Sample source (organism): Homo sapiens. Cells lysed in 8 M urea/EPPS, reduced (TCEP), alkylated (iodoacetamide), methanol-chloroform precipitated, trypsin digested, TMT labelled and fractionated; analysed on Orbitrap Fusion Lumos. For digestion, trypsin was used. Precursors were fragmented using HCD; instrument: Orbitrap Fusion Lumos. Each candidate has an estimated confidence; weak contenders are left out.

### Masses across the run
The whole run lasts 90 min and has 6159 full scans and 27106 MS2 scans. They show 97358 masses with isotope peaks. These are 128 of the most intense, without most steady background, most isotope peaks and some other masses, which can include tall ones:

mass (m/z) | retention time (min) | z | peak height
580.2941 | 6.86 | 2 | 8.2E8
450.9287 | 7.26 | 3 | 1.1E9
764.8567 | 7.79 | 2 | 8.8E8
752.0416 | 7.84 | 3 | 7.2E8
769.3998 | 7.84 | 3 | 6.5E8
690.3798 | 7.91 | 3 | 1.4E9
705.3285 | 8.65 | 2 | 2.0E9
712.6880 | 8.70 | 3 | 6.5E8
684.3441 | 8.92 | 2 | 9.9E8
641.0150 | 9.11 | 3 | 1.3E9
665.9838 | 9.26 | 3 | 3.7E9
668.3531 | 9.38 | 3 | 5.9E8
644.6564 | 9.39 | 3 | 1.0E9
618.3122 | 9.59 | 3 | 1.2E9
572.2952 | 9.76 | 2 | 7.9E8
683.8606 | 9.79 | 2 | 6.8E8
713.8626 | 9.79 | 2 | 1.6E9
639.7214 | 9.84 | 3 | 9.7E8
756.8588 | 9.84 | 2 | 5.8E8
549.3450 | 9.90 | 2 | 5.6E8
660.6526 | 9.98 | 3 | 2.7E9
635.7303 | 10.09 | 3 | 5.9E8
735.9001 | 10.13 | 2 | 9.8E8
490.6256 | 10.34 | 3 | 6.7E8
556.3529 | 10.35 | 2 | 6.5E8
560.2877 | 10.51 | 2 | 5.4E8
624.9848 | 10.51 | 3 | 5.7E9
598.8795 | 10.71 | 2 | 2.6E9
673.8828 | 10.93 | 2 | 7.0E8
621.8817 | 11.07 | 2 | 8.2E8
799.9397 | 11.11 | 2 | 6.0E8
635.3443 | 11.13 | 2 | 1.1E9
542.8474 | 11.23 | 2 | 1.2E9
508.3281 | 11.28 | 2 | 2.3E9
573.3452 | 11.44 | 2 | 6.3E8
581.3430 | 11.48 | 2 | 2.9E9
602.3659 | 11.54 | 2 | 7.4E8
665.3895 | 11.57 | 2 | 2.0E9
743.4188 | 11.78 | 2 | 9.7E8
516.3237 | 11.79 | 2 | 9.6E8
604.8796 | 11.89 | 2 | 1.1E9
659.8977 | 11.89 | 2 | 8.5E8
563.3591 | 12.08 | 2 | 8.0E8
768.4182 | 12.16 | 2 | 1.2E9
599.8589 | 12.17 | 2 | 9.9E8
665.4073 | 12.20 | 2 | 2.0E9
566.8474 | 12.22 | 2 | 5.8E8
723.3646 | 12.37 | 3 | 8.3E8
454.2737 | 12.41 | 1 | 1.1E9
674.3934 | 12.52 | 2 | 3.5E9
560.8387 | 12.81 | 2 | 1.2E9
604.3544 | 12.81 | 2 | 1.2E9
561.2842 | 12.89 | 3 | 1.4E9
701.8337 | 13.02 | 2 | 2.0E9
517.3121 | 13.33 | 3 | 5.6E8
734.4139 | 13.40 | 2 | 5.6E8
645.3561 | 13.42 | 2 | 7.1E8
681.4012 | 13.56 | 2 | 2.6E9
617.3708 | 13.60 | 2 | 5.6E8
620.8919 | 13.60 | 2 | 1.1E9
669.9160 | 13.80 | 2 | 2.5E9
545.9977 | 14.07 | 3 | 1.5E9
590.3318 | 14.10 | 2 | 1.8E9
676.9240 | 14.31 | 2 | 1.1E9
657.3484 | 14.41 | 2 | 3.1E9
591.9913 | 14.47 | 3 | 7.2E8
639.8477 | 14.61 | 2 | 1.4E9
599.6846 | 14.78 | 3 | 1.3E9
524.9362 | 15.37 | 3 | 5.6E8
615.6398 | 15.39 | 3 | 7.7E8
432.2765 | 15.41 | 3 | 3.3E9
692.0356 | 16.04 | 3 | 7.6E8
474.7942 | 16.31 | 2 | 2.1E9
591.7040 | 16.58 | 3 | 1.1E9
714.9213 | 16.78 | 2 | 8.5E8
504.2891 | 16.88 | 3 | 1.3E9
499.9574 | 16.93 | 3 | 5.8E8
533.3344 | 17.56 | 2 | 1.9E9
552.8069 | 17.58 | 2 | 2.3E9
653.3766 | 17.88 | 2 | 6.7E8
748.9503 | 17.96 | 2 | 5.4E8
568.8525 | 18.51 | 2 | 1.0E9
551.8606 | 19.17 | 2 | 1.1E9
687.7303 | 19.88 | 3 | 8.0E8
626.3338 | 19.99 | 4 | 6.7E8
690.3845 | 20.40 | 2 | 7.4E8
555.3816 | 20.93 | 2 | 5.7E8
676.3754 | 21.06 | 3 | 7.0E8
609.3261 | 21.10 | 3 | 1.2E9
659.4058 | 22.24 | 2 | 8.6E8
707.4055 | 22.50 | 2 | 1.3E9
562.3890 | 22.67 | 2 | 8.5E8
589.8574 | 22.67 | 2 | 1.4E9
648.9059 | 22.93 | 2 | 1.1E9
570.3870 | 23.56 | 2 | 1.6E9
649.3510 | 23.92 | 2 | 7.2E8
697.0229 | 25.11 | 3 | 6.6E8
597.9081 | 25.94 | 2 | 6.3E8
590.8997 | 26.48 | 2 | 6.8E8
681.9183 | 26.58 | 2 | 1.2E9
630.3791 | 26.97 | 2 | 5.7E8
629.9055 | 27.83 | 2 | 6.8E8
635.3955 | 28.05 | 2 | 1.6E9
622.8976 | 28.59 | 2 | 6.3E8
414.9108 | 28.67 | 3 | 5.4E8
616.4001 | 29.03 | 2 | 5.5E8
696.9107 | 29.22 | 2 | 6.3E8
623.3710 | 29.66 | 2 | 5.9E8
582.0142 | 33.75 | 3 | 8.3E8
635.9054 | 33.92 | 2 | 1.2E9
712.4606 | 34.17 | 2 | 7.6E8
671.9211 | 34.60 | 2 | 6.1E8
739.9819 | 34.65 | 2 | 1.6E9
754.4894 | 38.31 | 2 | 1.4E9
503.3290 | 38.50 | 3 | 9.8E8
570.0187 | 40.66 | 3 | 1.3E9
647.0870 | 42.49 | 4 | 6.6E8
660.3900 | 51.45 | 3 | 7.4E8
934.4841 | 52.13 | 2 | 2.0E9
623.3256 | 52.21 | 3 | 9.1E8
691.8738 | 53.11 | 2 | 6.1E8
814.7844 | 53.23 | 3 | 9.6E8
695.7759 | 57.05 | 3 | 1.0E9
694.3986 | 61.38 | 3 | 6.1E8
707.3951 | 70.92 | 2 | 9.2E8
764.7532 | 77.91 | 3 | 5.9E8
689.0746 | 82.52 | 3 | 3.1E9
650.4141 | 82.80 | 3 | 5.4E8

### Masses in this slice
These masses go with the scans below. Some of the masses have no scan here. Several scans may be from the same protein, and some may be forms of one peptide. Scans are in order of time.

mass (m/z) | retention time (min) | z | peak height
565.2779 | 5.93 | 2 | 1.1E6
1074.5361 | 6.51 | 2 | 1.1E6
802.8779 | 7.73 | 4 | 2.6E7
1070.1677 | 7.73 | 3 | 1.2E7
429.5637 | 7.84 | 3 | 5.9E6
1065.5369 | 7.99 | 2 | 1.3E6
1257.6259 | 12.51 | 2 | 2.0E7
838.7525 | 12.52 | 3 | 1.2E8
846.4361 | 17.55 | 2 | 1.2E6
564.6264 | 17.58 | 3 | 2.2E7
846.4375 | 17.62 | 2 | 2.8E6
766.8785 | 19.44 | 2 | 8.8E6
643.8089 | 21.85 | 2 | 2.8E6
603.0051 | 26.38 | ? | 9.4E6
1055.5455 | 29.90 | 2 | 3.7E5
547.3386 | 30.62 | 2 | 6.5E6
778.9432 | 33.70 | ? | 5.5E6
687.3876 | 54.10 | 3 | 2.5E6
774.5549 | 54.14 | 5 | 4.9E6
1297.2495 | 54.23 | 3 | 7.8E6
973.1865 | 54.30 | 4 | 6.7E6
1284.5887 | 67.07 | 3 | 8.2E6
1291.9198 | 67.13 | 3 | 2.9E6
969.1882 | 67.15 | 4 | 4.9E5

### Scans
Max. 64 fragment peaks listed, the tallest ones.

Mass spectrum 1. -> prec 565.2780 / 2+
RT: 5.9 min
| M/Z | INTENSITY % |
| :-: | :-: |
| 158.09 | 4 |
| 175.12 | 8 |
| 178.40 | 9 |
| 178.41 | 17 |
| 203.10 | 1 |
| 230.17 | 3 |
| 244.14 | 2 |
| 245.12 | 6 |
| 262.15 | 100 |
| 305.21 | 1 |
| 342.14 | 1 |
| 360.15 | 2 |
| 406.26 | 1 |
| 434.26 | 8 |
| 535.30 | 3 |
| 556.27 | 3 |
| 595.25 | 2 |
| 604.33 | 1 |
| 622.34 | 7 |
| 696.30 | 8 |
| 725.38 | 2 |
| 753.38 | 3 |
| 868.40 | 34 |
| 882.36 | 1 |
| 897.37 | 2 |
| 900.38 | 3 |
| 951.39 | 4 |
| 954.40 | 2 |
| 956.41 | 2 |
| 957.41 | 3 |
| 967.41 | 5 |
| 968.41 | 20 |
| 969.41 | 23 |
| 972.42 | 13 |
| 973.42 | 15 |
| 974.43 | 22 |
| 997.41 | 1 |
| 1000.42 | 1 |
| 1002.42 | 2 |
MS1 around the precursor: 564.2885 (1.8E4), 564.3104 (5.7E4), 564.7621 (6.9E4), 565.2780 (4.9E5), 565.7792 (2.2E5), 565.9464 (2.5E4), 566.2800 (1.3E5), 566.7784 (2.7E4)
Matched peaks:
| m/z | ion |
|---|---|
| 158.09 | y_1-NH3+ |
| 175.12 | y_1+ |
| 244.14 | y_2-H2O+ |
| 245.12 | y_2-NH3+ |
| 262.15 | y_2+ |
| 305.21 | tag ion |
| 360.15 | y_3-NH3+ |
| 406.26 | a_1+ |
| 434.26 | b_1+ |
| 535.30 | b_2+ |
| 556.27 | prec-H2O++ |
| 595.25 | y_5+ |
| 604.33 | b_3-H2O+ |
| 622.34 | b_3+ |
| 696.30 | y_6+ |
| 725.38 | a_4+ |
| 753.38 | b_4+ |
| 868.40 | b_5+ |
Peptide call: (+304.21)-ETSMDSR - 99%
From: PC4 and SFRS1-interacting protein (PSIP1, O75475)

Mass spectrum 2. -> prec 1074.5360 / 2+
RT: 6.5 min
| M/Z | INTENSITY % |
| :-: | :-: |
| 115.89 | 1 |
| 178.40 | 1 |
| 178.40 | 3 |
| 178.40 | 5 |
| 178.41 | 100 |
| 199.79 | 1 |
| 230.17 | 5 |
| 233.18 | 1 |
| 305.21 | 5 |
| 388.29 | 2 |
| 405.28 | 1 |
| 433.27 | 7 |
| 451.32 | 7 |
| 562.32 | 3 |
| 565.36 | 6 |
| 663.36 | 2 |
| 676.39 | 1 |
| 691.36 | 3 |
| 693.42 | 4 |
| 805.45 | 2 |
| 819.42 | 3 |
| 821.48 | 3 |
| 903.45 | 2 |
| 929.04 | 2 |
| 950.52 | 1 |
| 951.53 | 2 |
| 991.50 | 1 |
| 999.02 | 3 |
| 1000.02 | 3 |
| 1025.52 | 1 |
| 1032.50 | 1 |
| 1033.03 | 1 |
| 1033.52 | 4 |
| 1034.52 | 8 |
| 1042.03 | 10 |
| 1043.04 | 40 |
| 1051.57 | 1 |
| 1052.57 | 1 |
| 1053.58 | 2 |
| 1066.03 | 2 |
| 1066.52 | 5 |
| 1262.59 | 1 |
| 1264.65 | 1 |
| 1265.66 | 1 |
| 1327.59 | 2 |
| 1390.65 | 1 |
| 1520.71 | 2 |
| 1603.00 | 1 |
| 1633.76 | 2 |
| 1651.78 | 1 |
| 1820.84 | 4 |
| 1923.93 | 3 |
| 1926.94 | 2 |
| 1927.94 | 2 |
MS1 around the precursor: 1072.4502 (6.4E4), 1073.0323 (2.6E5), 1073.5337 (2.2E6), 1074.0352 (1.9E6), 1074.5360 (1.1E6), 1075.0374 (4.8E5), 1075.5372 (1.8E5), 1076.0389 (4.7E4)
Matched peaks:
| m/z | ion |
|---|---|
| 305.21 | tag ion |
| 405.28 | a_1+ |
| 433.27 | b_1+ |
| 451.32 | y_1+ |
| 562.32 | b_2+ |
| 565.36 | y_2+ |
| 663.36 | a_3+ |
| 676.39 | y_3-NH3+ |
| 691.36 | b_3+ |
| 693.42 | y_3+ |
| 819.42 | b_4+ |
| 821.48 | y_4+ |
| 950.52 | y_5+ |
| 951.53 | y_5+ 13C |
| 1051.57 | y_6+ |
| 1052.57 | y_6+ 13C |
| 1053.58 | y_6+ 13C2 |
Peptide call: (+304.21)-QEEQM(+15.99)ETEQQNK(+304.21) isolated at M+2 - 99%
From: PC4 and SFRS1-interacting protein (PSIP1, O75475)

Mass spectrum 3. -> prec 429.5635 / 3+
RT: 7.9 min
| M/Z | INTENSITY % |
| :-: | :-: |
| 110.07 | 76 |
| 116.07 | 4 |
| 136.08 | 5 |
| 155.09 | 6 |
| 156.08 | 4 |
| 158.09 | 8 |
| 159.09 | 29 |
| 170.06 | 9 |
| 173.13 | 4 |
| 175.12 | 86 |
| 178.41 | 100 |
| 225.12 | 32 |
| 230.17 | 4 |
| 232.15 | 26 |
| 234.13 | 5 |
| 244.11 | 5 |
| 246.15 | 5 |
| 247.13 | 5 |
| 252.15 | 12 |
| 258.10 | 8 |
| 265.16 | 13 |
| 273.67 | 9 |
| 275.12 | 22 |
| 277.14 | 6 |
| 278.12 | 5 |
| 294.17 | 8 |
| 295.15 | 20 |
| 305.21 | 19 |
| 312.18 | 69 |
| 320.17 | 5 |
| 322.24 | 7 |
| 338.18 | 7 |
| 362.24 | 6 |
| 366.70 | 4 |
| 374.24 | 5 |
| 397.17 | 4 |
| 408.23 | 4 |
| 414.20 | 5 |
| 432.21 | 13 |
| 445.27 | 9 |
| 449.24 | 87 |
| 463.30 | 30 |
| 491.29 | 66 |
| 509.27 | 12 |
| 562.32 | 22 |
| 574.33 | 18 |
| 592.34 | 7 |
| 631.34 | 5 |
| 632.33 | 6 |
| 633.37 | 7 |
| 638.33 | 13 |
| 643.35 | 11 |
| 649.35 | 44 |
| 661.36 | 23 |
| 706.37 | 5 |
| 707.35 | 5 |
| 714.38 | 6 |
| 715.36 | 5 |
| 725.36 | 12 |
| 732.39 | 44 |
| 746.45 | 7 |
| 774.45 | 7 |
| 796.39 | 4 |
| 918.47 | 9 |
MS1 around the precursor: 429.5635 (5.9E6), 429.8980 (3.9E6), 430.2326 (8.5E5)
Matched peaks:
| m/z | ion |
|---|---|
| 110.07 | immonium H |
| 158.09 | y_1-NH3+ |
| 159.09 | immonium W |
| 175.12 | y_1+ |
| 225.12 | y_3++ |
| 247.13 | internal-HH-CO |
| 275.12 | internal-HH |
| 294.17 | y_2-H2O+ |
| 295.15 | y_2-NH3+ |
| 305.21 | tag ion |
| 312.18 | y_2+ |
| 320.17 | internal-SLH-H2O |
| 338.18 | internal-SLH |
| 408.23 | prec-CH4SO+++ |
| 432.21 | y_3-NH3+ |
| 449.24 | y_3+ |
| 463.30 | a_1+ |
| 491.29 | b_1+ |
| 562.32 | y_4+ |
| 574.33 | b_2-CH4SO+ |
| 631.34 | y_5-H2O+ |
| 632.33 | y_5-NH3+ |
| 638.33 | b_2+ |
| 649.35 | y_5+ |
| 661.36 | b_3-CH4SO+ |
| 707.35 | b_3-H2O+ |
| 725.36 | b_3+ |
| 732.39 | y_6-CH4SO+ |
| 774.45 | b_4-CH4SO+ |
| 796.39 | y_6+ |
Peptide call: (+304.21)-WM(+15.99)SLHHR - 99%
From: Platelet-activating factor acetylhydrolase IB subunit alpha1 (PAFAH1B3, Q15102)

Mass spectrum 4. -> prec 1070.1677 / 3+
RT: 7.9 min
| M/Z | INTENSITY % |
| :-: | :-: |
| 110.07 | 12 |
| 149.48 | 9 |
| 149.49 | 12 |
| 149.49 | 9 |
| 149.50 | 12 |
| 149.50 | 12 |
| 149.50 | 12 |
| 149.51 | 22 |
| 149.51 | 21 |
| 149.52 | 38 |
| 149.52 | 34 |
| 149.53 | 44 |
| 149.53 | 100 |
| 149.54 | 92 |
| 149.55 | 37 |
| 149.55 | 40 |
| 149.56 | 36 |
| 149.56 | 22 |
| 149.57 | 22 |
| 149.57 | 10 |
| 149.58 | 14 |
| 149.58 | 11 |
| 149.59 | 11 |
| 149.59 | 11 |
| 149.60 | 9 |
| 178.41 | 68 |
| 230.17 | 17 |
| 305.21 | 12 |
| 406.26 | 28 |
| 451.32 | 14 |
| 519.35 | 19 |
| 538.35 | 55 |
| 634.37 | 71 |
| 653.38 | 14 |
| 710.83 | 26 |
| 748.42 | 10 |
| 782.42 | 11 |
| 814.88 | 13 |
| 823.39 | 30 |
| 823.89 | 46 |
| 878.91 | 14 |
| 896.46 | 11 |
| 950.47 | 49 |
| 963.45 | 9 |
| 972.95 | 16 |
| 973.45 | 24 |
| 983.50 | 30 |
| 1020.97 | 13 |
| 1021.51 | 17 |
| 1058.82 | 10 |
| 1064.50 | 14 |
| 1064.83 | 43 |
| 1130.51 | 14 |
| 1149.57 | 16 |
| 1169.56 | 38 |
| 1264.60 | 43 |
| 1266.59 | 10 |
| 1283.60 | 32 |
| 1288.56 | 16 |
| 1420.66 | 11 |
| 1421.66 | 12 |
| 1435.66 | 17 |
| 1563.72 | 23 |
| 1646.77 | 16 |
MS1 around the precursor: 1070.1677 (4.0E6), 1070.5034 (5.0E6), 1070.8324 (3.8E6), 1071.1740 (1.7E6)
Matched peaks:
| m/z | ion |
|---|---|
| 110.07 | immonium H |
| 305.21 | tag ion |
| 406.26 | b_1+ |
| 451.32 | y_1+ |
| 519.35 | b_2+ |
| 538.35 | y_2+ |
| 634.37 | b_3+ |
| 653.38 | y_3+ |
| 710.83 | y_10++ |
| 748.42 | b_5+ |
| 782.42 | y_4+ |
| 814.88 | y_12-NH3++ |
| 823.39 | y_12++ |
| 823.89 | y_12++ 13C |
| 878.91 | y_13-NH3++ |
| 896.46 | y_5+ |
| 950.47 | b_7+ |
| 963.45 | b_16++ |
| 972.95 | y_15++ |
| 973.45 | y_15++ 13C |
| 983.50 | y_6+ |
| 1021.51 | b_8+ |
| 1064.50 | prec-NH3+++ |
| 1064.83 | prec-NH3+++ 13C |
| 1149.57 | b_9+ |
| 1169.56 | y_8+ |
| 1264.60 | b_10+ |
| 1266.59 | y_9-NH3+ |
| 1283.60 | y_9+ |
| 1420.66 | y_10+ |
| 1421.66 | y_10+ 13C |
| 1435.66 | b_12+ |
| 1563.72 | b_13+ |
Peptide call: (+304.21)-TLN(+0.98)GGSDAQDGNQPQHNGESNEDSK(+304.21) - 99%
From: PC4 and SFRS1-interacting protein (PSIP1, O75475)

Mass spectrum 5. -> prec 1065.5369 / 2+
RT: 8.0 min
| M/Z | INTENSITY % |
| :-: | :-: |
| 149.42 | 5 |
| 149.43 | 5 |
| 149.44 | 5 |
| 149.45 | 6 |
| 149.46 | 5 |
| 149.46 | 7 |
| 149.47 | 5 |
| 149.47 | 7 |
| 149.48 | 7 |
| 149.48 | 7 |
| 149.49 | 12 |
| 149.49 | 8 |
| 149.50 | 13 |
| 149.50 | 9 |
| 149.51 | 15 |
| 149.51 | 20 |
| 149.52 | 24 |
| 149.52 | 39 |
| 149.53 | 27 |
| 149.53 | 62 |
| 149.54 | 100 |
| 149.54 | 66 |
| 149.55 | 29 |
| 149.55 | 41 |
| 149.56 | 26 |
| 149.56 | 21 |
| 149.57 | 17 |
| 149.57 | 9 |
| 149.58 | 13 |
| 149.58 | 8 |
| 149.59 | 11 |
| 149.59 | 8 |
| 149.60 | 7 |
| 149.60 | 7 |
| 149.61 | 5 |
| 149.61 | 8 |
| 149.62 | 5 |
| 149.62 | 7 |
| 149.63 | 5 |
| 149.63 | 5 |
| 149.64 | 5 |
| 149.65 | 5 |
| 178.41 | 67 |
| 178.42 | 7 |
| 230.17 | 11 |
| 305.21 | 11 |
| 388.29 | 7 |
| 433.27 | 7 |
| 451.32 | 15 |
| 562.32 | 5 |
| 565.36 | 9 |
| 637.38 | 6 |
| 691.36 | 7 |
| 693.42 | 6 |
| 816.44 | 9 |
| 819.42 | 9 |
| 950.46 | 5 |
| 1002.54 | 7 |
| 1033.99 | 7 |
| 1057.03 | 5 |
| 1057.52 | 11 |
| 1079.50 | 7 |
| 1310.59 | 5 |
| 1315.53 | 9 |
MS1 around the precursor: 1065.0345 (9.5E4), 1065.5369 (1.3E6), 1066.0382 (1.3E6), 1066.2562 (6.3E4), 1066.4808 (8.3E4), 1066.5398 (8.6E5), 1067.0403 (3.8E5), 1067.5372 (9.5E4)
Matched peaks:
| m/z | ion |
|---|---|
| 305.21 | tag ion |
| 433.27 | b_1+ |
| 451.32 | y_1+ |
| 562.32 | b_2+ |
| 565.36 | y_2+ |
| 691.36 | b_3+ |
| 693.42 | y_3+ |
| 819.42 | b_4+ |
| 950.46 | b_5+ |
| 1079.50 | b_6+ |
Peptide call: (+304.21)-QEEQMETEQQNK(+304.21) - 90%
From: PC4 and SFRS1-interacting protein (PSIP1, O75475)

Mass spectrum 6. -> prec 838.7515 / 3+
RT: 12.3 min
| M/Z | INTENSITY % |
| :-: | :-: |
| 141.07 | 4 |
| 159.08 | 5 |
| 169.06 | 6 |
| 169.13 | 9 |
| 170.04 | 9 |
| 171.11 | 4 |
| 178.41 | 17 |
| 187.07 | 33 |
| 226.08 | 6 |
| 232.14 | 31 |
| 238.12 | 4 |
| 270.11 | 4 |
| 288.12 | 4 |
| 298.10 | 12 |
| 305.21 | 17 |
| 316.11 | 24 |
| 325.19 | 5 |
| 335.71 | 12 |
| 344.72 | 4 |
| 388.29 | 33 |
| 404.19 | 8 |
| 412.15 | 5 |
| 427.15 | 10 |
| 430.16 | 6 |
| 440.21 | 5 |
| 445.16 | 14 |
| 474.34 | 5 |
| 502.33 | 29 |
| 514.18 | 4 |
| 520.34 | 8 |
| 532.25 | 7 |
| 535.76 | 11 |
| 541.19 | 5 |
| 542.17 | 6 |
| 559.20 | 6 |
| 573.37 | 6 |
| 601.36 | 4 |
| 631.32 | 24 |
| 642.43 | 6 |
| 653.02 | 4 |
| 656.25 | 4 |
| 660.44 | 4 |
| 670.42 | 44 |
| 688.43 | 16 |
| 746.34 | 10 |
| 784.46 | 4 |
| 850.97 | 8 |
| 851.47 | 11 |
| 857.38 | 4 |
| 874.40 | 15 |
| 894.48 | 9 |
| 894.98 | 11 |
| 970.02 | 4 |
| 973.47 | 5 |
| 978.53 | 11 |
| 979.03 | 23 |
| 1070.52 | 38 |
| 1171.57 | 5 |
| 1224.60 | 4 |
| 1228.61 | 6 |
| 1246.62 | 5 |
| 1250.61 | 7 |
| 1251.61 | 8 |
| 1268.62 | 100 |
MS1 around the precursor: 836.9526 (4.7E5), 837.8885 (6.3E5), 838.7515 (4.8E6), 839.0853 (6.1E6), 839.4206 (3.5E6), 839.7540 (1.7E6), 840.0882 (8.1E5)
Matched peaks:
| m/z | ion |
|---|---|
| 159.08 | a_2+ |
| 169.06 | b_2-H2O+ |
| 187.07 | b_2+ |
| 232.14 | y_2+ |
| 288.12 | a_3+ |
| 298.10 | b_3-H2O+ |
| 305.21 | tag ion |
| 316.11 | b_3+ |
| 325.19 | internal-PVQ |
| 404.19 | y_4+ |
| 427.15 | b_4-H2O+ |
| 430.16 | internal-GEEN |
| 440.21 | internal-PVQD |
| 445.16 | b_4+ |
| 502.33 | internal-SK(+304.21)-H2O |
| 520.34 | internal-SK(+304.21) |
| 532.25 | y_5+ |
| 535.76 | y_10++ |
| 541.19 | b_5-H2O+ |
| 542.17 | b_5-NH3+ |
| 559.20 | b_5+ |
| 631.32 | y_6+ |
| 656.25 | b_6+ |
| 688.43 | internal-PASK(+304.21) |
| 746.34 | y_7+ |
| 850.97 | y_13++ |
| 851.47 | y_13++ 13C |
| 857.38 | y_8-NH3+ |
| 874.40 | y_8+ |
| 894.48 | y_14++ |
| 894.98 | y_14++ 13C |
| 970.02 | y_16-NH3++ |
| 973.47 | y_9+ |
| 978.53 | y_16++ |
| 979.03 | y_16++ 13C |
| 1070.52 | y_10+ |
| 1171.57 | y_11+ |
| 1228.61 | b_9-H2O+ |
| 1246.62 | b_9+ |
| 1250.61 | y_12-H2O+ |
| 1251.61 | y_12-H2O+ 13C |
| 1268.62 | y_12+ |
Peptide call: (+42.01)-SGEENPASK(+304.21)PTPVQDVQGDGR - 99%
From: Platelet-activating factor acetylhydrolase IB subunit alpha1 (PAFAH1B3, Q15102)

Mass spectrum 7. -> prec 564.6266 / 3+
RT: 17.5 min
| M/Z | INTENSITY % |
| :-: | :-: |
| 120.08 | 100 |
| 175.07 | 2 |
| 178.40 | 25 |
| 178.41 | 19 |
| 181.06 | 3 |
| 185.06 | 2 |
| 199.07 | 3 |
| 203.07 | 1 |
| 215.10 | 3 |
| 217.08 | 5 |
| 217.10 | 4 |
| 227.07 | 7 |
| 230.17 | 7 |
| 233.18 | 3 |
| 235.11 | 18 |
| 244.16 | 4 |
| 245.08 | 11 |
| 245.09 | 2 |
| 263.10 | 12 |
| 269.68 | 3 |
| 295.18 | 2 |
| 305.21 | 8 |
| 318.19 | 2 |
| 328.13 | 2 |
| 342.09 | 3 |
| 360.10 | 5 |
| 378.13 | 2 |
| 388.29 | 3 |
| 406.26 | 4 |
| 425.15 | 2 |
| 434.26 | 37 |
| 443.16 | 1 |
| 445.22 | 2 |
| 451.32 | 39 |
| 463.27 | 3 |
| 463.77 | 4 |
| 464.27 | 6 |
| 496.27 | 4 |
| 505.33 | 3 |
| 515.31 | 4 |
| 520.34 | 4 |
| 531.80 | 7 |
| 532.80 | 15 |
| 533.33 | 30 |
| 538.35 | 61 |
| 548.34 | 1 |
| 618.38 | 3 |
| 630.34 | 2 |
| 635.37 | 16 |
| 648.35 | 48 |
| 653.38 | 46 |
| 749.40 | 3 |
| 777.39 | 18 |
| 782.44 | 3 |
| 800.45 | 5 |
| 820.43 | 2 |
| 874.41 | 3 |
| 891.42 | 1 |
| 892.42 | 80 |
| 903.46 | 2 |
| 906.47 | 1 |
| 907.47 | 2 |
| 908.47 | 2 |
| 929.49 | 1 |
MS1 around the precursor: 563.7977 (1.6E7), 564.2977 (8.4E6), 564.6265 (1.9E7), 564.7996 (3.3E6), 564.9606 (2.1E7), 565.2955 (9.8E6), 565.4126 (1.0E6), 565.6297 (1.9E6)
Matched peaks:
| m/z | ion |
|---|---|
| 120.08 | immonium F |
| 175.07 | internal-DS-CO |
| 185.06 | internal-DS-H2O |
| 203.07 | internal-DS |
| 215.10 | internal-VD |
| 217.08 | internal-DE-CO |
| 227.07 | internal-DE-H2O |
| 235.11 | internal-DF-CO |
| 245.08 | internal-DE |
| 263.10 | internal-DF |
| 269.68 | y_2++ |
| 305.21 | tag ion |
| 318.19 | y_3-H2O++ |
| 342.09 | internal-DED-H2O |
| 360.10 | internal-DED |
| 378.13 | internal-DFD |
| 406.26 | a_1+ |
| 434.26 | b_1+ |
| 451.32 | y_1+ |
| 505.33 | a_2+ |
| 515.31 | b_2-H2O+ |
| 520.34 | y_2-H2O+ |
| 533.33 | b_2+ |
| 538.35 | y_2+ |
| 630.34 | b_3-H2O+ |
| 635.37 | y_3-H2O+ |
| 648.35 | b_3+ |
| 653.38 | y_3+ |
| 749.40 | a_4+ |
| 777.39 | b_4+ |
| 782.44 | y_4-H2O+ |
| 800.45 | y_4+ |
| 874.41 | b_5-H2O+ |
| 892.42 | b_5+ |
Peptide call: (+304.21)-EVDEDFDSK(+304.21) - 99%
From: EF-hand domain-containing protein D2 (EFHD2, Q96C19)

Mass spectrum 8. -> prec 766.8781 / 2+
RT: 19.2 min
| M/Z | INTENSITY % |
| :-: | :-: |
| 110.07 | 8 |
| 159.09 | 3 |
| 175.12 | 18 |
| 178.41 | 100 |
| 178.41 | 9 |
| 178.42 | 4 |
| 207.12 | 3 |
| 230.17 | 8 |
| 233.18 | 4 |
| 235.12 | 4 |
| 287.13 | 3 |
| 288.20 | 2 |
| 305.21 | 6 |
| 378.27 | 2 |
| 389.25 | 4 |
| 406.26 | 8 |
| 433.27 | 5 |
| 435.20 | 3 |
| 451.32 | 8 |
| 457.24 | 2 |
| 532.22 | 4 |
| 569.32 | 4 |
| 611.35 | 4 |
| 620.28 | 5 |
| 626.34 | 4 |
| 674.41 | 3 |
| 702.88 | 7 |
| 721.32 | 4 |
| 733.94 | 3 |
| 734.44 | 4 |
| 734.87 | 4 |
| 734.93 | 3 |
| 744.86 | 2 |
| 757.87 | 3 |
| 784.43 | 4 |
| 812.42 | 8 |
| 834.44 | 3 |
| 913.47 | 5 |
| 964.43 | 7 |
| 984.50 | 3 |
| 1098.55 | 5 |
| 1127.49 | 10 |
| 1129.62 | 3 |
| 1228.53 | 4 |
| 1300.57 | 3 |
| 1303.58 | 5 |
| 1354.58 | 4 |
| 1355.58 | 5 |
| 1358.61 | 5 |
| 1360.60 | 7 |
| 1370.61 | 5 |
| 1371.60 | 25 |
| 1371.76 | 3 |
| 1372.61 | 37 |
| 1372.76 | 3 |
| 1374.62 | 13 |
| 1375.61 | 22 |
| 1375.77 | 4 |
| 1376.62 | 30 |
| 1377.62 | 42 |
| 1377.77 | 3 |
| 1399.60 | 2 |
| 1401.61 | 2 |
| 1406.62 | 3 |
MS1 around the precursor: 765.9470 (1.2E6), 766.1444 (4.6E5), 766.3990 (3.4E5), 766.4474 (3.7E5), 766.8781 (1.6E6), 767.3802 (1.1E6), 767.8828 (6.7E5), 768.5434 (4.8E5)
Matched peaks:
| m/z | ion |
|---|---|
| 159.09 | immonium W |
| 175.12 | y_1+ |
| 287.13 | y_2-NH3+ |
| 305.21 | tag ion |
| 378.27 | a_1+ |
| 406.26 | b_1+ |
| 435.20 | y_3+ |
| 532.22 | y_4-NH3+ |
| 569.32 | b_2+ |
| 620.28 | y_5+ |
| 626.34 | b_3+ |
| 721.32 | y_6+ |
| 757.87 | prec-H2O++ |
| 784.43 | a_4+ |
| 812.42 | b_4+ |
| 913.47 | b_5+ |
| 964.43 | y_8+ |
| 984.50 | b_6+ |
| 1098.55 | b_7+ |
| 1127.49 | y_9+ |
Peptide call: (+304.21)-TYGWTANMER - 99%
From: Heat shock protein HSP 90-alpha (HSP90AA1, P07900) (or a close relative)

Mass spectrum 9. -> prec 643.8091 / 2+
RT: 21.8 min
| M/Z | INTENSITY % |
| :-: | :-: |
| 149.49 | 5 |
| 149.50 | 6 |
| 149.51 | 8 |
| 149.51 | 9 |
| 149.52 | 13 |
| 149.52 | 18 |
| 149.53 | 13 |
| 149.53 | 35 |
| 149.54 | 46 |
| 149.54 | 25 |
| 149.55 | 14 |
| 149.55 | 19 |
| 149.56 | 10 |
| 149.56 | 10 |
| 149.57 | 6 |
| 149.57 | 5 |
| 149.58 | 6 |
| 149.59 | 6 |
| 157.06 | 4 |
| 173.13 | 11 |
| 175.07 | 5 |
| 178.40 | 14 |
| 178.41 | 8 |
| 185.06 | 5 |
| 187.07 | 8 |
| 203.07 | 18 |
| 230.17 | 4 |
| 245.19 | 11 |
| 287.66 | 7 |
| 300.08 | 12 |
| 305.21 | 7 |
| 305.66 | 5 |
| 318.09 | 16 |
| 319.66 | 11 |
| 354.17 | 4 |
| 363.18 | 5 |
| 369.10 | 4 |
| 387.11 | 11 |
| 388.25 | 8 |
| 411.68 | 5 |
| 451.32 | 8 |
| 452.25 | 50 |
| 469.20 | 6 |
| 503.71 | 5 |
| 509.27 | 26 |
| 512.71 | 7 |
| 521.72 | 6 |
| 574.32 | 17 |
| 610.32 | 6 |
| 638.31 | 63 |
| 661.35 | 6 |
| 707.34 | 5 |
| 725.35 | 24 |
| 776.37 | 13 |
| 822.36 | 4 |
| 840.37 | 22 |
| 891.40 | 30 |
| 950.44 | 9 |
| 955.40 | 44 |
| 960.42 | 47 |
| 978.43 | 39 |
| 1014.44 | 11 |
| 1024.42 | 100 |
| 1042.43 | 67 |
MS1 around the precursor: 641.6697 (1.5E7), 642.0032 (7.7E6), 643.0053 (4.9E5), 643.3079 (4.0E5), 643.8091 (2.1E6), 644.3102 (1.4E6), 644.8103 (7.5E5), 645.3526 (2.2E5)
Matched peaks:
| m/z | ion |
|---|---|
| 245.19 | y_2+ |
| 300.08 | internal-SDD-H2O |
| 305.21 | tag ion |
| 318.09 | internal-SDD |
| 452.25 | b_1+ |
| 509.27 | b_2+ |
| 574.32 | b_3-CH4SO+ |
| 610.32 | a_3+ |
| 638.31 | b_3+ |
| 661.35 | b_4-CH4SO+ |
| 707.34 | b_4-H2O+ |
| 725.35 | b_4+ |
| 776.37 | b_5-CH4SO+ |
| 822.36 | b_5-H2O+ |
| 840.37 | b_5+ |
| 891.40 | b_6-CH4SO+ |
| 955.40 | b_6+ |
| 978.43 | b_7-CH4SO+ |
| 1014.44 | a_7+ |
| 1024.42 | b_7-H2O+ |
| 1042.43 | b_7+ |
Peptide call: (+304.21)-M(+15.99)GESDDSIL - 99%
From: Small ribosomal subunit protein eS21 (RPS21, P63220)

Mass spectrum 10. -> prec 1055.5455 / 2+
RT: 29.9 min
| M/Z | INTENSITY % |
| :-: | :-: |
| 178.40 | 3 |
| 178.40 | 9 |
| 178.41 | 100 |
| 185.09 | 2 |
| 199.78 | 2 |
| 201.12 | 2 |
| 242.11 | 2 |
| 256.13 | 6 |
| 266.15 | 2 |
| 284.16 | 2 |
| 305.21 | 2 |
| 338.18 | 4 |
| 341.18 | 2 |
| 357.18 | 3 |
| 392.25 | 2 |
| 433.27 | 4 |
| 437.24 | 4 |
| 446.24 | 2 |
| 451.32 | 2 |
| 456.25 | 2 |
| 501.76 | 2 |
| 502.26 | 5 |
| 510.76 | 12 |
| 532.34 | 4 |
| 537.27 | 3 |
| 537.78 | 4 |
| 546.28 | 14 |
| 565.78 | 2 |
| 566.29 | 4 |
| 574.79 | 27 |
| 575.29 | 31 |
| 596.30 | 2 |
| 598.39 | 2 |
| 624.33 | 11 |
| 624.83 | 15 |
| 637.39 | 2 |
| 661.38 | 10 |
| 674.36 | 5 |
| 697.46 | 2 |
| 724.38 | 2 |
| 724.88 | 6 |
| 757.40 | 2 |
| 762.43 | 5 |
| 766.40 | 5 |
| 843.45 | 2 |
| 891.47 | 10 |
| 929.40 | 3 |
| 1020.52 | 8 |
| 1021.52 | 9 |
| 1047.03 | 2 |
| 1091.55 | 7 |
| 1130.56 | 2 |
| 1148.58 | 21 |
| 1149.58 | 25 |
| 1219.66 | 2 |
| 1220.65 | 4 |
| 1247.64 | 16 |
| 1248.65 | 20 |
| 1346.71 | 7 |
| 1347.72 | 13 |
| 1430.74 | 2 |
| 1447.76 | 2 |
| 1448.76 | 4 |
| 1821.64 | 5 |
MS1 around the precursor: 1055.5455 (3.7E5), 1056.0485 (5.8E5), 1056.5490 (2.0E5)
Matched peaks:
| m/z | ion |
|---|---|
| 305.21 | tag ion |
| 357.18 | internal-EAGV |
| 433.27 | b_1+ |
| 532.34 | b_2+ |
| 661.38 | b_3+ |
| 762.43 | b_4+ |
| 891.47 | b_5+ |
| 1020.52 | b_6+ |
| 1021.52 | b_6+ 13C |
| 1047.03 | prec-NH3++ |
| 1091.55 | b_7+ |
| 1130.56 | b_8-H2O+ |
| 1148.58 | b_8+ |
| 1149.58 | b_8+ 13C |
| 1219.66 | a_9+ |
| 1247.64 | b_9+ |
| 1248.65 | b_9+ 13C |
| 1346.71 | b_10+ |
| 1430.74 | b_11-NH3+ |
| 1447.76 | b_11+ |
| 1448.76 | b_11+ 13C |
Peptide call: (+304.21)-QVETEEAGVVTTATASVN - 99%
From: PC4 and SFRS1-interacting protein (PSIP1, O75475)

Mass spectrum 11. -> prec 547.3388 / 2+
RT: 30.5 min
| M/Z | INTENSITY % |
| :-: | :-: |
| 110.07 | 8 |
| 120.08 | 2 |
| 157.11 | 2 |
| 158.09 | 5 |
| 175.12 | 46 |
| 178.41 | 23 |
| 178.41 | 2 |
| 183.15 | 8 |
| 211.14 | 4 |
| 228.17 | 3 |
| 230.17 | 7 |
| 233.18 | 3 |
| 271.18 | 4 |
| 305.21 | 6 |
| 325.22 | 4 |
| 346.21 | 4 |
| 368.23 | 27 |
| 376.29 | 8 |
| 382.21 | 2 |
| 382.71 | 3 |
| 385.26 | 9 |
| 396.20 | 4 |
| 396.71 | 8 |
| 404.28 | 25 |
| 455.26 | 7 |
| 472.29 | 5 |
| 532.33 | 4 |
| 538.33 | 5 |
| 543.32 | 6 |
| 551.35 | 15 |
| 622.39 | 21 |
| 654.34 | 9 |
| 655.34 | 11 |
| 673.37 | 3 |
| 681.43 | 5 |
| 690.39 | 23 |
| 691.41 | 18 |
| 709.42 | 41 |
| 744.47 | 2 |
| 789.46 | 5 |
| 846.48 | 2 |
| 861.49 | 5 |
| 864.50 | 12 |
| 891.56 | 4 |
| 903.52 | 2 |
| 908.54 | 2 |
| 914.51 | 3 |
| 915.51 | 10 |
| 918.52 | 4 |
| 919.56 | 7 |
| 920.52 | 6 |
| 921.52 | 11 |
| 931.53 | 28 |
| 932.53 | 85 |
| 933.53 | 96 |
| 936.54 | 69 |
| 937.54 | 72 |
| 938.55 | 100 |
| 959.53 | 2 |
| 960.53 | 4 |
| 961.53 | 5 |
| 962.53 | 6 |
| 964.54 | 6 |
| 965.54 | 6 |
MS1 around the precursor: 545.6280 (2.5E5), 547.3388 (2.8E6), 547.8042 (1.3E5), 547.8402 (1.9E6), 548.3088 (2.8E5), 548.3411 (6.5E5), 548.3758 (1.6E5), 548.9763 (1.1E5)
Matched peaks:
| m/z | ion |
|---|---|
| 120.08 | immonium F |
| 157.11 | y_1-H2O+ |
| 158.09 | y_1-NH3+ |
| 175.12 | y_1+ |
| 271.18 | y_2-NH3+ |
| 305.21 | tag ion |
| 368.23 | y_3-NH3+ |
| 376.29 | a_1+ |
| 385.26 | y_3+ |
| 404.28 | b_1+ |
| 455.26 | y_4-NH3+ |
| 472.29 | y_4+ |
| 538.33 | prec-H2O++ |
| 543.32 | y_5+ |
| 551.35 | b_2+ |
| 622.39 | b_3+ |
| 673.37 | y_6-NH3+ |
| 681.43 | a_4+ |
| 690.39 | y_6+ |
| 691.41 | b_4-H2O+ |
| 709.42 | b_4+ |
| 891.56 | a_6+ |
| 919.56 | b_6+ |
Peptide call: (+304.21)-VFASPLR - 99%
From: Zinc finger protein 580 (ZNF580, Q9UK33)

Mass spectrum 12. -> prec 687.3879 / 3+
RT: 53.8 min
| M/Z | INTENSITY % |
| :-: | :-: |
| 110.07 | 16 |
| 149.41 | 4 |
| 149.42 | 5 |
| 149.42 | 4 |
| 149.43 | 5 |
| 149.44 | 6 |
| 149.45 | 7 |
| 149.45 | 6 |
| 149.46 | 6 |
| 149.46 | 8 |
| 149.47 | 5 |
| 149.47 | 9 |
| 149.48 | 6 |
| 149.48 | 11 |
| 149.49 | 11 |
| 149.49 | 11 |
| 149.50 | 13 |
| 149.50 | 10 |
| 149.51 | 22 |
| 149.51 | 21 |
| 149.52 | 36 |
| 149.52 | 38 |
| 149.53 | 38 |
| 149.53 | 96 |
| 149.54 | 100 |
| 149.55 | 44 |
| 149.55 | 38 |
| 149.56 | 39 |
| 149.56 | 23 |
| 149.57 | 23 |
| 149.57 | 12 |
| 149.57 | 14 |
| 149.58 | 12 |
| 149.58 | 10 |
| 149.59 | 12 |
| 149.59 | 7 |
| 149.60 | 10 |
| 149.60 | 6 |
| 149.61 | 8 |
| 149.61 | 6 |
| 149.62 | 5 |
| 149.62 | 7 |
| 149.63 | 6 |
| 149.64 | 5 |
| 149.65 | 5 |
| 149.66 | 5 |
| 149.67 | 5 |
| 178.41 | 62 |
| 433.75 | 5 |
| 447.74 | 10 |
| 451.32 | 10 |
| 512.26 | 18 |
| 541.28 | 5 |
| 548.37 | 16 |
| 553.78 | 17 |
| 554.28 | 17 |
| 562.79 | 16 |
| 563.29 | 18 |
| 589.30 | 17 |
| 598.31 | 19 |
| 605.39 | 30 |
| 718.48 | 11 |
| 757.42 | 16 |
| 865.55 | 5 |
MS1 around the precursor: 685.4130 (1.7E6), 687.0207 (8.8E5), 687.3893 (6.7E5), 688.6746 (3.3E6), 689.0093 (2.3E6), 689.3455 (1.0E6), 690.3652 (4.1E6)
Matched peaks:
| m/z | ion |
|---|---|
| 110.07 | immonium H |
| 447.74 | b_5++ |
| 451.32 | y_1+ |
| 512.26 | b_6++ |
| 548.37 | y_2+ |
| 553.78 | b_7-H2O++ |
| 554.28 | b_7-H2O++ 13C |
| 562.79 | b_7++ |
| 563.29 | b_7++ 13C |
| 589.30 | b_8-H2O++ |
| 598.31 | b_8++ |
| 605.39 | y_3+ |
| 718.48 | y_4+ |
| 757.42 | b_4+ |
| 865.55 | y_5+ |
Peptide call: (+304.21)-FFGTHETAFLGPK(+304.21) - 99%
From: PC4 and SFRS1-interacting protein (PSIP1, O75475) (or a close relative)

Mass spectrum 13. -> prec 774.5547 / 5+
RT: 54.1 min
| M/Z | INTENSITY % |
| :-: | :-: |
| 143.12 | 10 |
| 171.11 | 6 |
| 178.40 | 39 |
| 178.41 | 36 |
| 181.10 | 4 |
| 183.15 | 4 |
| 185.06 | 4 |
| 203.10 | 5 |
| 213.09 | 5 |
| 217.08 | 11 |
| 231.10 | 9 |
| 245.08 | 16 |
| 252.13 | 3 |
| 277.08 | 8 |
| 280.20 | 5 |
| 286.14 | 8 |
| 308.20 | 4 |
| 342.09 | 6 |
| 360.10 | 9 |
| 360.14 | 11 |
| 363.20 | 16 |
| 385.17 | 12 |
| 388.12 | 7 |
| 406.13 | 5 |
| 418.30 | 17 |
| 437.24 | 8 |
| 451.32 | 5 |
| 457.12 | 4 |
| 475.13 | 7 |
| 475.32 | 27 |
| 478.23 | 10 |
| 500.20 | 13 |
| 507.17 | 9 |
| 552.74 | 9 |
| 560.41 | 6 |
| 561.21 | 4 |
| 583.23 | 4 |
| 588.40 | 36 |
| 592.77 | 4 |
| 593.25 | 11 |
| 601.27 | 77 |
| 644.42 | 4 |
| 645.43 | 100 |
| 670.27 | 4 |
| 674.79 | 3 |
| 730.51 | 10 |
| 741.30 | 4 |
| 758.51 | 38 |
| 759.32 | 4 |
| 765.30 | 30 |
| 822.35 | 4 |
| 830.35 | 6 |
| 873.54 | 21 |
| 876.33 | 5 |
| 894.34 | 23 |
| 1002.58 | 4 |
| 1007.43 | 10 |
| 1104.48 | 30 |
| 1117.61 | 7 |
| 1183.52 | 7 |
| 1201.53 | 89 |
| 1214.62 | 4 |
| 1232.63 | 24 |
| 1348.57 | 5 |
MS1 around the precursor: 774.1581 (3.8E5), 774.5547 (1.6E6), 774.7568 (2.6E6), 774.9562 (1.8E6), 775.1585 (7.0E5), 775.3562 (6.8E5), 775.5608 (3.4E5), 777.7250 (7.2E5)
Matched peaks:
| m/z | ion |
|---|---|
| 143.12 | internal-GL-CO |
| 171.11 | internal-GL |
| 203.10 | internal-TE-CO |
| 213.09 | internal-DP |
| 217.08 | internal-DT |
| 231.10 | internal-TE |
| 245.08 | internal-DE |
| 277.08 | internal-EM(+15.99) |
| 286.14 | internal-GID |
| 308.20 | internal-PPL |
| 342.09 | internal-DED-H2O |
| 360.10 | internal-DED |
| 360.14 | internal-TEE |
| 363.20 | y_3+ |
| 385.17 | internal-DPTA |
| 388.12 | internal-EEM(+15.99)-H2O |
| 406.13 | internal-EEM(+15.99) |
| 418.30 | b_1+ |
| 437.24 | internal-PPLE |
| 475.13 | internal-DEDD |
| 475.32 | b_2+ |
| 478.23 | y_4+ |
| 500.20 | internal-PTADD |
| 507.17 | internal-TEEM(+15.99) |
| 552.74 | y_10++ |
| 560.41 | a_3+ |
| 588.40 | b_3+ |
| 593.25 | y_5+ |
| 601.27 | y_11++ |
| 645.43 | b_4+ |
| 674.79 | y_12++ |
| 730.51 | a_5+ |
| 758.51 | b_5+ |
| 765.30 | y_7+ |
| 873.54 | b_6+ |
| 876.33 | y_8-H2O+ |
| 894.34 | y_8+ |
| 1002.58 | b_7+ |
| 1007.43 | y_9+ |
| 1104.48 | y_10+ |
| 1117.61 | b_8+ |
| 1183.52 | y_11-H2O+ |
| 1201.53 | y_11+ |
| 1214.62 | b_9-H2O+ |
| 1232.63 | b_9+ |
| 1348.57 | y_12+ |
Peptide call: (+304.21)-LGLGIDEDDPTADDTSAAVTEEM(+15.99)PPLEGDDDTSR isolated at M+1 - 99%
From: Heat shock protein HSP 90-alpha (HSP90AA1, P07900)

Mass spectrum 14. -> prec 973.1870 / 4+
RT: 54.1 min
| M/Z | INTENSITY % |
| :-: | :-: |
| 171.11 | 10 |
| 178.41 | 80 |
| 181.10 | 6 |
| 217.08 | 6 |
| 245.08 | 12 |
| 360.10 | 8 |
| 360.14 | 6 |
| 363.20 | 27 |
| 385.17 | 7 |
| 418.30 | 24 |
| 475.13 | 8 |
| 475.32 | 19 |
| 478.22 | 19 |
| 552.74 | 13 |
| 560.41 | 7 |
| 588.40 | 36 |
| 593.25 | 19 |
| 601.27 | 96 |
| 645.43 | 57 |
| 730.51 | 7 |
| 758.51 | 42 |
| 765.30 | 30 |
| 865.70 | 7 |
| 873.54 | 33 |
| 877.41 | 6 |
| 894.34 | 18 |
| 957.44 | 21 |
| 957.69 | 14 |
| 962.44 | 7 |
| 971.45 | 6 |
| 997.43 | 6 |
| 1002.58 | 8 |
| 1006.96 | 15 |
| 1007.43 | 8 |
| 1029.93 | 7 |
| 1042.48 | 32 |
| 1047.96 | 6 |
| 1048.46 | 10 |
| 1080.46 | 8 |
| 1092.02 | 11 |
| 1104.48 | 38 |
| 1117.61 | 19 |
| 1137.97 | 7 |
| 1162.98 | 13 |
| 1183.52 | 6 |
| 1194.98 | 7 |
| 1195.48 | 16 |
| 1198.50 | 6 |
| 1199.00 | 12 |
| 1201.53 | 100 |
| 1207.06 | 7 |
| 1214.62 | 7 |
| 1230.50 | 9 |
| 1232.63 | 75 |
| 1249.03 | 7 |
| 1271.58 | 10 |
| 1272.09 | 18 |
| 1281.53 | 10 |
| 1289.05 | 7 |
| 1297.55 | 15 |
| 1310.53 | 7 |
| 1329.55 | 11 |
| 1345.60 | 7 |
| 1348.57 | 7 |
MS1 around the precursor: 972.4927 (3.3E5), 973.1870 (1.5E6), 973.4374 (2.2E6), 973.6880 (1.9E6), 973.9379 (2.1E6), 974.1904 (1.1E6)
Matched peaks:
| m/z | ion |
|---|---|
| 171.11 | internal-GL |
| 217.08 | internal-DT |
| 245.08 | internal-DE |
| 360.10 | internal-DED |
| 360.14 | internal-TEE |
| 363.20 | y_3+ |
| 385.17 | internal-DPTA |
| 418.30 | b_1+ |
| 475.13 | internal-DEDD |
| 475.32 | b_2+ |
| 478.22 | y_4+ |
| 552.74 | y_10++ |
| 560.41 | a_3+ |
| 588.40 | b_3+ |
| 593.25 | y_5+ |
| 601.27 | y_11++ |
| 645.43 | b_4+ |
| 730.51 | a_5+ |
| 758.51 | b_5+ |
| 765.30 | y_7+ |
| 873.54 | b_6+ |
| 894.34 | y_8+ |
| 1002.58 | b_7+ |
| 1007.43 | y_9+ |
| 1104.48 | y_10+ |
| 1117.61 | b_8+ |
| 1162.98 | y_22-CH4SO++ |
| 1183.52 | y_11-H2O+ |
| 1194.98 | y_22++ |
| 1195.48 | y_22++ 13C |
| 1198.50 | y_23-CH4SO++ |
| 1199.00 | y_23-CH4SO++ 13C |
| 1201.53 | y_11+ |
| 1214.62 | b_9-H2O+ |
| 1230.50 | y_23++ |
| 1232.63 | b_9+ |
| 1297.55 | y_25-CH4SO++ |
| 1329.55 | y_25++ |
| 1348.57 | y_12+ |
Peptide call: (+304.21)-LGLGIDEDDPTADDTSAAVTEEM(+15.99)PPLEGDDDTSR and a sodium ion in place of a proton (+21.982 Da), position not fixed by the fragments - 90%
From: Heat shock protein HSP 90-alpha (HSP90AA1, P07900)

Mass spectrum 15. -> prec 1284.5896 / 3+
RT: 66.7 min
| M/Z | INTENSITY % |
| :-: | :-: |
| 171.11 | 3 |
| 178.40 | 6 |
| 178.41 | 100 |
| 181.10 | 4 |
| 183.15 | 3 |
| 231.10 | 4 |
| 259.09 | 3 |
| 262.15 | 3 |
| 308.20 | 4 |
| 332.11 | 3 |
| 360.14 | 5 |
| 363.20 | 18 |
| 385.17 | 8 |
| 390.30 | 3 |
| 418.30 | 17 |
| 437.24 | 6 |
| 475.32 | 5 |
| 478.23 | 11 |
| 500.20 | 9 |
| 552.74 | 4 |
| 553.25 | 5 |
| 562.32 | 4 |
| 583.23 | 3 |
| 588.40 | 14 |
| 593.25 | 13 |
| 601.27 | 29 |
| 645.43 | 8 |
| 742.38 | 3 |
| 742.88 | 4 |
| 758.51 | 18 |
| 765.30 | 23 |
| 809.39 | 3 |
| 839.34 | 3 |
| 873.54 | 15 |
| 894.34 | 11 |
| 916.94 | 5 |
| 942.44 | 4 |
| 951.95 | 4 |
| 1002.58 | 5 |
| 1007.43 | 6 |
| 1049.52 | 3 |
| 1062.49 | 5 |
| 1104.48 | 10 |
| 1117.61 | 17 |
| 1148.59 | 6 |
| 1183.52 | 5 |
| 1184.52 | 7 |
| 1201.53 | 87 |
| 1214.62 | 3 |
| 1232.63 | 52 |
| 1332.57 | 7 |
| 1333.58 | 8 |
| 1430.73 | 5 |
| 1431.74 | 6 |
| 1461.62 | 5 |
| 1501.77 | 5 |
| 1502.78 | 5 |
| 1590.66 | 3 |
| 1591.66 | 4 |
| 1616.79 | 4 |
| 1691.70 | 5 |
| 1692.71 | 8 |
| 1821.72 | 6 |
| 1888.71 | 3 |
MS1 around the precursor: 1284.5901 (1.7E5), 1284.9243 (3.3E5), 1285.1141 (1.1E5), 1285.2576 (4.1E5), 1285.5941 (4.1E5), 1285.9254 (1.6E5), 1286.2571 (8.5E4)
Against scan 14, this peptide measures about 37.97 Da lighter. Shared peaks include scan 14's y_5+, y_7+, y_8+, y_9+, y_10+, y_10++, y_11+ and y_11++.
Matched peaks:
| m/z | ion |
|---|---|
| 171.11 | internal-GL |
| 231.10 | internal-TE |
| 259.09 | internal-EE |
| 262.15 | y_2+ |
| 308.20 | internal-PPL |
| 332.11 | internal-DDT |
| 360.14 | internal-TEE |
| 363.20 | y_3+ |
| 385.17 | internal-DPTA |
| 390.30 | a_1+ |
| 418.30 | b_1+ |
| 437.24 | internal-PPLE |
| 475.32 | b_2+ |
| 478.23 | y_4+ |
| 500.20 | internal-PTADD |
| 552.74 | y_10++ |
| 553.25 | y_10++ 13C |
| 588.40 | b_3+ |
| 593.25 | y_5+ |
| 601.27 | y_11++ |
| 645.43 | b_4+ |
| 758.51 | b_5+ |
| 765.30 | y_7+ |
| 873.54 | b_6+ |
| 894.34 | y_8+ |
| 1002.58 | b_7+ |
| 1007.43 | y_9+ |
| 1104.48 | y_10+ |
| 1117.61 | b_8+ |
| 1183.52 | y_11-H2O+ |
| 1184.52 | y_11-H2O+ 13C |
| 1201.53 | y_11+ |
| 1214.62 | b_9-H2O+ |
| 1232.63 | b_9+ |
| 1332.57 | y_12+ |
| 1333.58 | y_12+ 13C |
| 1430.73 | b_11+ |
| 1431.74 | b_11+ 13C |
| 1461.62 | y_13+ |
| 1501.77 | b_12+ |
| 1502.78 | b_12+ 13C |
| 1590.66 | y_14+ |
| 1591.66 | y_14+ 13C |
| 1616.79 | b_13+ |
| 1691.70 | y_15+ |
| 1692.71 | y_15+ 13C |
Peptide call: (+304.21)-LGLGIDEDDPTADDTSAAVTEEMPPLEGDDDTSR - 99%
From: Heat shock protein HSP 90-alpha (HSP90AA1, P07900)

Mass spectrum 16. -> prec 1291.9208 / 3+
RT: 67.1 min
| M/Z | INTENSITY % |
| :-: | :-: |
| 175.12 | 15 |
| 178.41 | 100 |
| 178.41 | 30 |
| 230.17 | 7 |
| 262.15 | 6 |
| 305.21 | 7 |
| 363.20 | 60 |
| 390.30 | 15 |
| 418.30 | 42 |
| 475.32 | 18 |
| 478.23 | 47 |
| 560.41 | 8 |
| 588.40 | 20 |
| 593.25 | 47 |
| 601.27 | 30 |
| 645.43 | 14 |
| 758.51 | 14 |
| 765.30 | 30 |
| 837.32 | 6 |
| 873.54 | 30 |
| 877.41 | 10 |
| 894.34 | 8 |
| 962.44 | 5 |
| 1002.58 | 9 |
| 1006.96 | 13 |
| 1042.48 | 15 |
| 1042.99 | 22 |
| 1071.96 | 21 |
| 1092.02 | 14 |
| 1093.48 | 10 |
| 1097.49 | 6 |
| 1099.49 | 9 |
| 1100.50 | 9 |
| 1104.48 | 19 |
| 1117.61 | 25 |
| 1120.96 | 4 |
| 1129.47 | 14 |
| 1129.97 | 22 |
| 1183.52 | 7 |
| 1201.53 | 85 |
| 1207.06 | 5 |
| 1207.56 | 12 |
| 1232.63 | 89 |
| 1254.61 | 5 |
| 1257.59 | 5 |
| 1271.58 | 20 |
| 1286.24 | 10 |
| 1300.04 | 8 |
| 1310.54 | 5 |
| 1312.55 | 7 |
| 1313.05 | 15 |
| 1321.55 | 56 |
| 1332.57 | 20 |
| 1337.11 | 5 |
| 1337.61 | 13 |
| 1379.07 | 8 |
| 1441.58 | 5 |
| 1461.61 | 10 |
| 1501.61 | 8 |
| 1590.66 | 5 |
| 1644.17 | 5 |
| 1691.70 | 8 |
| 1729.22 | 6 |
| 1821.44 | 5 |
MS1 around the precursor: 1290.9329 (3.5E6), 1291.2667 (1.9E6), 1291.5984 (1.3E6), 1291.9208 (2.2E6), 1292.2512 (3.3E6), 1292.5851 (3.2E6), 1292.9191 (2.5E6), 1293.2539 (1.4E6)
Relative to scan 14, this peptide measures about 15.98 Da lighter. Recurring here: that scan's y_3+, y_4+, y_5+, y_7+, y_8+, y_10+, y_11+ and y_11++. Moved by the same mass, divided by the ion's charge: that scan's y_12+ to 1332.57, y_25++ to 1321.55.
Matched peaks:
| m/z | ion |
|---|---|
| 175.12 | y_1+ |
| 262.15 | y_2+ |
| 305.21 | tag ion |
| 363.20 | y_3+ |
| 390.30 | a_1+ |
| 418.30 | b_1+ |
| 475.32 | b_2+ |
| 478.23 | y_4+ |
| 560.41 | a_3+ |
| 588.40 | b_3+ |
| 593.25 | y_5+ |
| 601.27 | y_11++ |
| 645.43 | b_4+ |
| 758.51 | b_5+ |
| 765.30 | y_7+ |
| 873.54 | b_6+ |
| 894.34 | y_8+ |
| 1002.58 | b_7+ |
| 1104.48 | y_10+ |
| 1117.61 | b_8+ |
| 1120.96 | y_21-NH3++ |
| 1129.47 | y_21++ |
| 1129.97 | y_21++ 13C |
| 1183.52 | y_11-H2O+ |
| 1201.53 | y_11+ |
| 1232.63 | b_9+ |
| 1286.24 | prec-NH3+++ |
| 1312.55 | y_25-H2O++ |
| 1313.05 | y_25-NH3++ |
| 1321.55 | y_25++ |
| 1332.57 | y_12+ |
| 1379.07 | y_26++ |
| 1461.61 | y_13+ |
| 1590.66 | y_14+ |
| 1691.70 | y_15+ |
Peptide call: (+304.21)-LGLGIDEDDPTADDTSAAVTEEMPPLEGDDDTSR plus a sodium ion in place of a proton (+21.982 Da), site not determined - 90%
From: Heat shock protein HSP 90-alpha (HSP90AA1, P07900)

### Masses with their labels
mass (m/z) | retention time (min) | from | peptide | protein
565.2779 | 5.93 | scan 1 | (+304.21)-ETSMDSR | PSIP1
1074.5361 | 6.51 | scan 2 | (+304.21)-QEEQM(+15.99)ETEQQNK(+304.21) isolated at M+2 | PSIP1
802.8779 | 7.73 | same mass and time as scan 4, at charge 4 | (+304.21)-TLN(+0.98)GGSDAQDGNQPQHNGESNEDSK(+304.21) | PSIP1
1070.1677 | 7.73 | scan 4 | (+304.21)-TLN(+0.98)GGSDAQDGNQPQHNGESNEDSK(+304.21) | PSIP1
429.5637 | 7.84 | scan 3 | (+304.21)-WM(+15.99)SLHHR | PAFAH1B3
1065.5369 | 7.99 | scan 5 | (+304.21)-QEEQMETEQQNK(+304.21) | PSIP1
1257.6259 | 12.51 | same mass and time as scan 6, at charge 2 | (+42.01)-SGEENPASK(+304.21)PTPVQDVQGDGR | PAFAH1B3
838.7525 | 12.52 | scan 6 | (+42.01)-SGEENPASK(+304.21)PTPVQDVQGDGR | PAFAH1B3
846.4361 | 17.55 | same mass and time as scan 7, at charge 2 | (+304.21)-EVDEDFDSK(+304.21) | EFHD2
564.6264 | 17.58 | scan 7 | (+304.21)-EVDEDFDSK(+304.21) | EFHD2
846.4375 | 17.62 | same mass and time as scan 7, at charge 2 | (+304.21)-EVDEDFDSK(+304.21) | EFHD2
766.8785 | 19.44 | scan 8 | (+304.21)-TYGWTANMER | HSP90AA1 (or a close relative)
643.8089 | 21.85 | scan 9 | (+304.21)-M(+15.99)GESDDSIL | RPS21
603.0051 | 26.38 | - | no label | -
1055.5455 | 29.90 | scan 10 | (+304.21)-QVETEEAGVVTTATASVN | PSIP1
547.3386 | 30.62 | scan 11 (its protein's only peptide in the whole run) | (+304.21)-VFASPLR | ZNF580 (rests on one peptide)
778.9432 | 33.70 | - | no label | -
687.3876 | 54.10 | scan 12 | (+304.21)-FFGTHETAFLGPK(+304.21) | PSIP1 (or a close relative)
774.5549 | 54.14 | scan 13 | (+304.21)-LGLGIDEDDPTADDTSAAVTEEM(+15.99)PPLEGDDDTSR isolated at M+1 | HSP90AA1
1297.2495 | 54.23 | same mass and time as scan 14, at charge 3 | (+304.21)-LGLGIDEDDPTADDTSAAVTEEM(+15.99)PPLEGDDDTSR with a sodium ion in place of a proton (+21.982 Da) (unlocalised) | HSP90AA1
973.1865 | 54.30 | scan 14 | (+304.21)-LGLGIDEDDPTADDTSAAVTEEM(+15.99)PPLEGDDDTSR + a sodium ion in place of a proton (+21.982 Da) (site open) | HSP90AA1
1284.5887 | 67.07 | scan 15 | (+304.21)-LGLGIDEDDPTADDTSAAVTEEMPPLEGDDDTSR | HSP90AA1
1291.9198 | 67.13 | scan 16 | (+304.21)-LGLGIDEDDPTADDTSAAVTEEMPPLEGDDDTSR plus a sodium ion in place of a proton (+21.982 Da), site not determined | HSP90AA1
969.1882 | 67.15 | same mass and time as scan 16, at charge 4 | (+304.21)-LGLGIDEDDPTADDTSAAVTEEMPPLEGDDDTSR, carrying a sodium ion in place of a proton (+21.982 Da) at an undetermined site | HSP90AA1

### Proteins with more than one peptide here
- Scans 1, 2, 4, 5, 10 and 12: 5 peptides of PC4 and SFRS1-interacting protein (PSIP1, O75475). These scans cover residues 44-56, 156-173, 318-329, 345-351 and 477-501 of its 530 residues. 1 of the peptides could also come from a close relative.
- Scans 3 and 6: 2 peptides of Platelet-activating factor acetylhydrolase IB subunit alpha1 (PAFAH1B3, Q15102). These scans cover residues 2-29 of its 231 residues.
- Scans 8, 13, 14, 15 and 16: 2 peptides of Heat shock protein HSP 90-alpha (HSP90AA1, P07900). These scans cover residues 603-612 and 694-727 of its 732 residues. 1 of the peptides could also come from a close relative.